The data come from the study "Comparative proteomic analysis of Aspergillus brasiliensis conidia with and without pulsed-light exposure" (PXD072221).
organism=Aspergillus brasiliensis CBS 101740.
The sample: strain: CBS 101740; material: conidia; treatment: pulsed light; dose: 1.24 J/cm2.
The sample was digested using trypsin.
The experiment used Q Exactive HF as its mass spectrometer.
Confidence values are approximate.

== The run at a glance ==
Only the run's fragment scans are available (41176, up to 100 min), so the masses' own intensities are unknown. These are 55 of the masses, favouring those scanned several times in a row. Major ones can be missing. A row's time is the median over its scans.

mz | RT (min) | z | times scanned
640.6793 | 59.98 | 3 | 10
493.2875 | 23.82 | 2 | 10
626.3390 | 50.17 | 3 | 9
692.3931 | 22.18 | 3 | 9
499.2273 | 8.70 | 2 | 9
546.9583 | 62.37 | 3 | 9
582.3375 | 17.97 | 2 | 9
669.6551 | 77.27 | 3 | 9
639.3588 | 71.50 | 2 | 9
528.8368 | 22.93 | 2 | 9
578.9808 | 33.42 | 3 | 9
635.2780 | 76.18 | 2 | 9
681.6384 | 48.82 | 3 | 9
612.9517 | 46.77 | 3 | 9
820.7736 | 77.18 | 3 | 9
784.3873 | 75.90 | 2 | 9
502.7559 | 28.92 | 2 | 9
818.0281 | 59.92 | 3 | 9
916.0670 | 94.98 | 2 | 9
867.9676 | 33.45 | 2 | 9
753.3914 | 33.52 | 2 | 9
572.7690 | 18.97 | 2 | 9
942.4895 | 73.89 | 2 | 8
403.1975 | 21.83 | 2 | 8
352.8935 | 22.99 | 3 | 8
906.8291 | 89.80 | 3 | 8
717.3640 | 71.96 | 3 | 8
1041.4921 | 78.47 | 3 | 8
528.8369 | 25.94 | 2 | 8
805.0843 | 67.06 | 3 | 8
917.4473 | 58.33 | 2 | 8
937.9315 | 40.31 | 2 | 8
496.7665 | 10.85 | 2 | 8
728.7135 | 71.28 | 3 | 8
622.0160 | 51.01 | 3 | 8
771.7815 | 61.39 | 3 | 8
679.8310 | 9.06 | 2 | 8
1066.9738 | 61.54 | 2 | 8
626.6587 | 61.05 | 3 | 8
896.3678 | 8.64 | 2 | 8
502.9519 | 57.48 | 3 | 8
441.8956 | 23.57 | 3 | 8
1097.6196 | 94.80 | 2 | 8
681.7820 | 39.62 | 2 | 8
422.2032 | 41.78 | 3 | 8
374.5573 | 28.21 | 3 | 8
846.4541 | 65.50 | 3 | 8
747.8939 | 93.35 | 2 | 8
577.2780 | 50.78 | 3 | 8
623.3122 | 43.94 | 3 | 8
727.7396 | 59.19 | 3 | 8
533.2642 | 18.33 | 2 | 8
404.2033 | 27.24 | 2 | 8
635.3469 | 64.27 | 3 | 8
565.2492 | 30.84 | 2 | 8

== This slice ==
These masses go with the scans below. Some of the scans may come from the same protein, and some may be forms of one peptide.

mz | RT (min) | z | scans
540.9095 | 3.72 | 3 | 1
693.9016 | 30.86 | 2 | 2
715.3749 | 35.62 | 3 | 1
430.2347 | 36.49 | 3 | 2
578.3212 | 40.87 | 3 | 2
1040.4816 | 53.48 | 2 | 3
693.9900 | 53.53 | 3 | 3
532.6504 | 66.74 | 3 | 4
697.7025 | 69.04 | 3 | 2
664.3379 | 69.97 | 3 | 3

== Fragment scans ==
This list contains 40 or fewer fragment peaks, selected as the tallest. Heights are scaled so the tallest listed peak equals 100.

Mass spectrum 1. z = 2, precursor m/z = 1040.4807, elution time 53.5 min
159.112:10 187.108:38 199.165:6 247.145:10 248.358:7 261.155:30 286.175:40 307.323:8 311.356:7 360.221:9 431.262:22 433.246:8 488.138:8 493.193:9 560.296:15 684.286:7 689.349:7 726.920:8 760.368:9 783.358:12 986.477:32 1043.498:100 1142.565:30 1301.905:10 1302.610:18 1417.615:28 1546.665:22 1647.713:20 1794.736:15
Likeliest peptide: SVVFTEDC[+57.0215]VGPEAEEAVNK
Confidence: 99%
Alternative assignments: nothing close
Peaks accounted for:
159.112 10 a2
187.108 38 b2
199.165 6 none
247.145 10 VF internal
248.358 7 none
261.155 30 y2
286.175 40 b3
307.323 8 none
311.356 7 none
360.221 9 y3
431.262 22 y4
433.246 8 b4
488.138 8 none
493.193 9 FTED internal
560.296 15 none
684.286 7 none
689.349 7 y6
726.920 8 none
760.368 9 none
783.358 12 none
986.477 32 y9
1043.498 100 y10
1142.565 30 y11
1301.905 10 none
1302.610 18 none
1417.615 28 y13
1546.665 22 y14
1647.713 20 y15
1794.736 15 none

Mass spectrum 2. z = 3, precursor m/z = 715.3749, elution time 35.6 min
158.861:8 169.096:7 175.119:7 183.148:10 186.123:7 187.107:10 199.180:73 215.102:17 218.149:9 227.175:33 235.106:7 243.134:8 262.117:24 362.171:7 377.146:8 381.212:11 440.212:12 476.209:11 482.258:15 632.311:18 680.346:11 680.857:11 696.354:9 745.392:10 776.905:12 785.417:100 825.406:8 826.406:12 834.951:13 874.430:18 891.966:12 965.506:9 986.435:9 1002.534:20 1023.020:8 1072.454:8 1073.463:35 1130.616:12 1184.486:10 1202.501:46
Likeliest peptide: VDFNVPLNDKKEITNNQR
Confidence: 99%
Alternative assignments: nothing close
Peaks accounted for:
158.861 8 none
169.096 7 none
175.119 7 y1
183.148 10 none
186.123 7 none
187.107 10 a2
199.180 73 none
215.102 17 b2
218.149 9 none
227.175 33 none
235.106 7 none
243.134 8 EI internal
262.117 24 FN internal
362.171 7 b3
377.146 8 DFN internal
381.212 11 none
440.212 12 PLND internal
476.209 11 b4
482.258 15 none
632.311 18 y5
680.346 11 y11^2
680.857 11 none
696.354 9 none
745.392 10 y6
776.905 12 y13-NH3^2
785.417 100 b7
825.406 8 none
826.406 12 none
834.951 13 y14^2
874.430 18 y7
891.966 12 y15^2
965.506 9 y16^2
986.435 9 none
1002.534 20 y8
1023.020 8 y17^2
1072.454 8 none
1073.463 35 none
1130.616 12 y9
1184.486 10 none
1202.501 46 none
Likely co-fragmented peptide: LLESC[+57.0215]EDVTYAK (2+, m/z 714.34): y2 218.149, b2 227.175, y3 381.212, y4 482.258, y6 696.354, y9 1072.454

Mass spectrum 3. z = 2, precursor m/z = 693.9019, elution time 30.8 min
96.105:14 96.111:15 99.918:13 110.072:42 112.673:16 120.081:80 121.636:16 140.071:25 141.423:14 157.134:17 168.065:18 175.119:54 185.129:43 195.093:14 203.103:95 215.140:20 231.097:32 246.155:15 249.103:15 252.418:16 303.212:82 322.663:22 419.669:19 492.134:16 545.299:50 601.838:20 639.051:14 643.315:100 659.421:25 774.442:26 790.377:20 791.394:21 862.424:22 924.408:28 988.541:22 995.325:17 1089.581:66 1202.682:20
Likeliest peptide: LAITDVDLKDKR
Confidence: 99%
Alternative assignments: nothing close
Peaks accounted for:
96.105 14 none
96.111 15 none
99.918 13 none
110.072 42 none
112.673 16 none
120.081 80 none
121.636 16 none
140.071 25 none
141.423 14 none
157.134 17 a2
168.065 18 none
175.119 54 y1
185.129 43 b2
195.093 14 none
203.103 95 none
215.140 20 none
231.097 32 none
246.155 15 none
249.103 15 none
252.418 16 none
303.212 82 y2
322.663 22 none
419.669 19 none
492.134 16 none
545.299 50 y9^2
601.838 20 y10^2
639.051 14 none
643.315 100 none
659.421 25 y5
774.442 26 y6
790.377 20 none
791.394 21 none
862.424 22 none
924.408 28 none
988.541 22 y8
995.325 17 none
1089.581 66 y9
1202.682 20 y10

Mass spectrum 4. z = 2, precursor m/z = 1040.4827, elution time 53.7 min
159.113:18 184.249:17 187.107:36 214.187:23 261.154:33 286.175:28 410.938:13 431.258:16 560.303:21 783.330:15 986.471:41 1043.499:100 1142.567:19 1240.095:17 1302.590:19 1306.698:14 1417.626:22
The same precursor as scan 1 and at about the same time. Recurring here: scan 1's b2, b3, y2, y4, y9, y10, y11 and y13.
Likeliest peptide: SVVFTEDC[+57.0215]VGPEAEEAVNK
Confidence: 99%
Alternative assignments: nothing close
Peaks accounted for:
159.113 18 a2
184.249 17 none
187.107 36 b2
214.187 23 none
261.154 33 y2
286.175 28 b3
410.938 13 none
431.258 16 y4
560.303 21 y5
783.330 15 none
986.471 41 y9
1043.499 100 y10
1142.567 19 y11
1240.095 17 none
1302.590 19 y12
1306.698 14 none
1417.626 22 y13

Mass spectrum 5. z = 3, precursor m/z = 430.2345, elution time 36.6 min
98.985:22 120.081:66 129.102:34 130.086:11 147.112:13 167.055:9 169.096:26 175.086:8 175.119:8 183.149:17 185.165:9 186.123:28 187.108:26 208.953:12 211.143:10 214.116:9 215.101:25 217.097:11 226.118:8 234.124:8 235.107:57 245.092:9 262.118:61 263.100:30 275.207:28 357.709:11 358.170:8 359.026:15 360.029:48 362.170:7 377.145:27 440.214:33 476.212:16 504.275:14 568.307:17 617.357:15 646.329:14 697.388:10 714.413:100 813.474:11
Relative to scan 2, the neutral mass is about 855.42 Da lighter. Shared peaks include that scan's b2, b3 and b4. Moved by the same mass: that scan's y8 to 147.112 (y1 here).
Likeliest peptide: VDFNVPLNDKK
Confidence: 99%
Alternative assignments: nothing close
Peaks accounted for:
98.985 22 none
120.081 66 Imm-F
129.102 34 y1-H2O
130.086 11 y1-NH3
147.112 13 y1
167.055 9 none
169.096 26 none
175.086 8 none
175.119 8 none
183.149 17 none
185.165 9 none
186.123 28 none
187.108 26 a2
208.953 12 none
211.143 10 none
214.116 9 none
215.101 25 b2
217.097 11 none
226.118 8 none
234.124 8 none
235.107 57 none
245.092 9 none
262.118 61 none
263.100 30 none
275.207 28 y2
357.709 11 y6^2
358.170 8 NDK internal
359.026 15 none
360.029 48 none
362.170 7 b3
377.145 27 DFN internal
440.214 33 PLND internal
476.212 16 b4
504.275 14 y4
568.307 17 PLNDK internal
617.357 15 y5
646.329 14 none
697.388 10 y6-NH3
714.413 100 y6
813.474 11 y7

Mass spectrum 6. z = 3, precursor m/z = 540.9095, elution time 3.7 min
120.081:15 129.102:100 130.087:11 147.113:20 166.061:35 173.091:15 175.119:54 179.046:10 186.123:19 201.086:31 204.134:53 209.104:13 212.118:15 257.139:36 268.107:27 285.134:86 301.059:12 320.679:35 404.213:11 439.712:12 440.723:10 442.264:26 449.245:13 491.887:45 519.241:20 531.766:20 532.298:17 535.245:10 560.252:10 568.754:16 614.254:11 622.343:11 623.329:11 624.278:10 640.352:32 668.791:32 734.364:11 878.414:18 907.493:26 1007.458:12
Likeliest peptide: FHAEEEGSSKDAEGK
Confidence: 99%
Alternative assignments: nothing close
Peaks accounted for:
120.081 15 Imm-F
129.102 100 y1-H2O
130.087 11 y1-NH3
147.113 20 y1
166.061 35 none
173.091 15 none
175.119 54 none
179.046 10 none
186.123 19 y2-H2O
201.086 31 none
204.134 53 y2
209.104 13 none
212.118 15 none
257.139 36 a2
268.107 27 none
285.134 86 b2
301.059 12 none
320.679 35 none
404.213 11 y4
439.712 12 y9^2
440.723 10 none
442.264 26 none
449.245 13 none
491.887 45 y14^3
519.241 20 y5
531.766 20 none
532.298 17 none
535.245 10 none
560.252 10 none
568.754 16 y11^2
614.254 11 b5
622.343 11 none
623.329 11 none
624.278 10 y12-H2O^2
640.352 32 none
668.791 32 y13^2
734.364 11 y7
878.414 18 y9
907.493 26 none
1007.458 12 y10

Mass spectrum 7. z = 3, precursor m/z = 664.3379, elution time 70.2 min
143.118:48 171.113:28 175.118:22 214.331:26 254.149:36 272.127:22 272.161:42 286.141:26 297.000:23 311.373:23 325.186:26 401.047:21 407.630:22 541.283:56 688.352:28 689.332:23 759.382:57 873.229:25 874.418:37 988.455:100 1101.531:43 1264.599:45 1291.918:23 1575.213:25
Likeliest peptide: GLTALGDVYINDAFGTAHR
Confidence: 99%
Alternative assignments: nothing close
Peaks accounted for:
143.118 48 a2
171.113 28 b2
175.118 22 y1
214.331 26 none
254.149 36 b3-H2O
272.127 22 none
272.161 42 b3
286.141 26 LGD internal
297.000 23 none
311.373 23 none
325.186 26 b4-H2O
401.047 21 none
407.630 22 none
541.283 56 y5
688.352 28 y6
689.332 23 none
759.382 57 y7
873.229 25 none
874.418 37 y8
988.455 100 y9
1101.531 43 y10
1264.599 45 y11
1291.918 23 none
1575.213 25 none

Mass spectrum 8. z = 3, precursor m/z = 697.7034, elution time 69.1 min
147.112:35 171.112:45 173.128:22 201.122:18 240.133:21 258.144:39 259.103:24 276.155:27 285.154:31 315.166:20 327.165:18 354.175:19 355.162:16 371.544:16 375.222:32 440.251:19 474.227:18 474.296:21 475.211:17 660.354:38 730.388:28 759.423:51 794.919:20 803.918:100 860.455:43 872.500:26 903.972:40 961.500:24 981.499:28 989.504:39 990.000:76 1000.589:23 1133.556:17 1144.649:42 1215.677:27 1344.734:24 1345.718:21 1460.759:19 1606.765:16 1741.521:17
Likeliest peptide: IGNSLFDEAGSKIVGEVVEK
Confidence: 99%
Alternative assignments: nothing close
Peaks accounted for:
147.112 35 y1
171.112 45 b2
173.128 22 SL-CO internal
201.122 18 SL internal
240.133 21 none
258.144 39 y2-H2O
259.103 24 GNS internal
276.155 27 y2
285.154 31 b3
315.166 20 NSL internal
327.165 18 none
354.175 19 b4-H2O
355.162 16 b4-NH3
371.544 16 none
375.222 32 y3
440.251 19 none
474.227 18 none
474.296 21 y4
475.211 17 none
660.354 38 y6
730.388 28 y14^2
759.423 51 y7
794.919 20 y15-H2O^2
803.918 100 y15^2
860.455 43 y16^2
872.500 26 y8
903.972 40 y17^2
961.500 24 none
981.499 28 none
989.504 39 y19^2
990.000 76 y19^2+i
1000.589 23 y9
1133.556 17 none
1144.649 42 y11
1215.677 27 y12
1344.734 24 y13
1345.718 21 none
1460.759 19 none
1606.765 16 none
1741.521 17 none

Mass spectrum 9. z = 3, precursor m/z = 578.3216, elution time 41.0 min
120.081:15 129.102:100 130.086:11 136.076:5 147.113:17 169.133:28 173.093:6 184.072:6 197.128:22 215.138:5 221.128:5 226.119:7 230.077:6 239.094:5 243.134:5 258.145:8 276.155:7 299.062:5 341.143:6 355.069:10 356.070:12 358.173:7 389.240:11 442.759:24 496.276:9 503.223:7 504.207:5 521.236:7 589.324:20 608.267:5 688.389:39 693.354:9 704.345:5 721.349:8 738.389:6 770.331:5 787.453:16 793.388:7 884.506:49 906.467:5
Likeliest peptide: NDKYSLKPVVAELEK
Confidence: 99%
Alternative assignments: nothing close
Peaks accounted for:
120.081 15 none
129.102 100 y1-H2O
130.086 11 y1-NH3
136.076 5 Imm-Y
147.113 17 y1
169.133 28 PV-CO internal
173.093 6 none
184.072 6 none
197.128 22 PV internal
215.138 5 EL-CO internal
221.128 5 none
226.119 7 none
230.077 6 b2
239.094 5 none
243.134 5 EL internal
258.145 8 y2-H2O
276.155 7 y2
299.062 5 none
341.143 6 b3-NH3
355.069 10 none
356.070 12 none
358.173 7 b3
389.240 11 y3
442.759 24 y8^2
496.276 9 PVVAE internal
503.223 7 b4-H2O
504.207 5 b4-NH3
521.236 7 b4
589.324 20 y5
608.267 5 b5
688.389 39 y6
693.354 9 a6
704.345 5 none
721.349 8 b6
738.389 6 none
770.331 5 none
787.453 16 y7
793.388 7 none
884.506 49 y8
906.467 5 none

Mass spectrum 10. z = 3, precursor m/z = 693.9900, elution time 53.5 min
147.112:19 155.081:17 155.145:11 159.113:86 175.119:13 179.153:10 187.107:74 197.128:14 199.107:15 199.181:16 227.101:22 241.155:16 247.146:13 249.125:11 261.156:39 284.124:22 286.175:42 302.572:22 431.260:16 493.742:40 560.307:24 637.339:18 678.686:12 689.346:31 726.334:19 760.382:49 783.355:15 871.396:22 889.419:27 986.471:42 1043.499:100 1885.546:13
The same neutral mass as scan 1, at another charge and at about the same time. The peaks in common include that scan's b2, b3, y2, y4, y6, y9 and y10.
Likeliest peptide: SVVFTEDC[+57.0215]VGPEAEEAVNK
Confidence: 99%
Alternative assignments: nothing close
Peaks accounted for:
147.112 19 y1
155.081 17 GP internal
155.145 11 none
159.113 86 a2
175.119 13 none
179.153 10 none
187.107 74 b2
197.128 14 none
199.107 15 PE-CO internal
199.181 16 none
227.101 22 PE internal
241.155 16 none
247.146 13 VF internal
249.125 11 FT internal
261.156 39 y2
284.124 22 GPE internal
286.175 42 b3
302.572 22 none
431.260 16 y4
493.742 40 y9^2
560.307 24 y5
637.339 18 none
678.686 12 none
689.346 31 y6
726.334 19 none
760.382 49 y7
783.355 15 none
871.396 22 none
889.419 27 y8
986.471 42 y9
1043.499 100 y10
1885.546 13 none

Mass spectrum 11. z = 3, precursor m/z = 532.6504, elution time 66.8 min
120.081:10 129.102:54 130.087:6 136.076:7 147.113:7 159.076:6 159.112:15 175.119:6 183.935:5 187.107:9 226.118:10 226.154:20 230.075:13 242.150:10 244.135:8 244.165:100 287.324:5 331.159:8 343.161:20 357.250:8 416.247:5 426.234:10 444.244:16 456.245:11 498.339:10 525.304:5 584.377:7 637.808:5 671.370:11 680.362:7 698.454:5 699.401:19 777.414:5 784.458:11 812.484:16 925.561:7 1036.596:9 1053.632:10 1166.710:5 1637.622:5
Likeliest peptide: VSDKIQLIDNLLPK
Confidence: 99%
Alternative assignments: nothing close
Peaks accounted for:
120.081 10 none
129.102 54 y1-H2O
130.087 6 y1-NH3
136.076 7 none
147.113 7 y1
159.076 6 none
159.112 15 a2
175.119 6 none
183.935 5 none
187.107 9 b2
226.118 10 none
226.154 20 y2-H2O
230.075 13 DN internal
242.150 10 IQ internal
244.135 8 none
244.165 100 y2
287.324 5 none
331.159 8 SDK internal
343.161 20 IDN internal
357.250 8 y3
416.247 5 none
426.234 10 none
444.244 16 SDKI internal
456.245 11 LIDN internal
498.339 10 none
525.304 5 b5-H2O
584.377 7 y5
637.808 5 none
671.370 11 b6
680.362 7 none
698.454 5 none
699.401 19 y6
777.414 5 none
784.458 11 b7
812.484 16 y7
925.561 7 y8
1036.596 9 y9-NH3
1053.632 10 y9
1166.710 5 y10
1637.622 5 none

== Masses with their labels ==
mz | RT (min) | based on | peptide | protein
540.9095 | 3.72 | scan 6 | FHAEEEGSSKDAEGK | Phosphoglycerate kinase (A0A1L9UQT3)
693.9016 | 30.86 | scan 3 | LAITDVDLKDKR | Phosphoglycerate kinase (A0A1L9UQT3)
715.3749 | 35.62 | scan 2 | VDFNVPLNDKKEITNNQR | Phosphoglycerate kinase (A0A1L9UQT3)
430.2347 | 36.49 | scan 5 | VDFNVPLNDKK | Phosphoglycerate kinase (A0A1L9UQT3)
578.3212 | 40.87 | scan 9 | NDKYSLKPVVAELEK | Phosphoglycerate kinase (A0A1L9UQT3)
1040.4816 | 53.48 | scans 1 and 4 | SVVFTEDC[+57.0215]VGPEAEEAVNK | Phosphoglycerate kinase (A0A1L9UQT3)
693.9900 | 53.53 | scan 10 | SVVFTEDC[+57.0215]VGPEAEEAVNK | Phosphoglycerate kinase (A0A1L9UQT3)
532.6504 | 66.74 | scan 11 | VSDKIQLIDNLLPK | Phosphoglycerate kinase (A0A1L9UQT3)
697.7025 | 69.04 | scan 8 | IGNSLFDEAGSKIVGEVVEK | Phosphoglycerate kinase (A0A1L9UQT3)
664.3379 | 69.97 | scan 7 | GLTALGDVYINDAFGTAHR | Phosphoglycerate kinase (A0A1L9UQT3)

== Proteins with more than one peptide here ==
- Scans 1, 2, 3, 4, 5, 6, 7, 8, 9, 10 and 11: 9 peptides of Phosphoglycerate kinase (ASPBRDRAFT_121608, A0A1L9UQT3). These scans cover residues 7-18, 23-40, 73-87, 92-110, 124-138, 153-171, 217-230 and 253-272 of its 417 residues.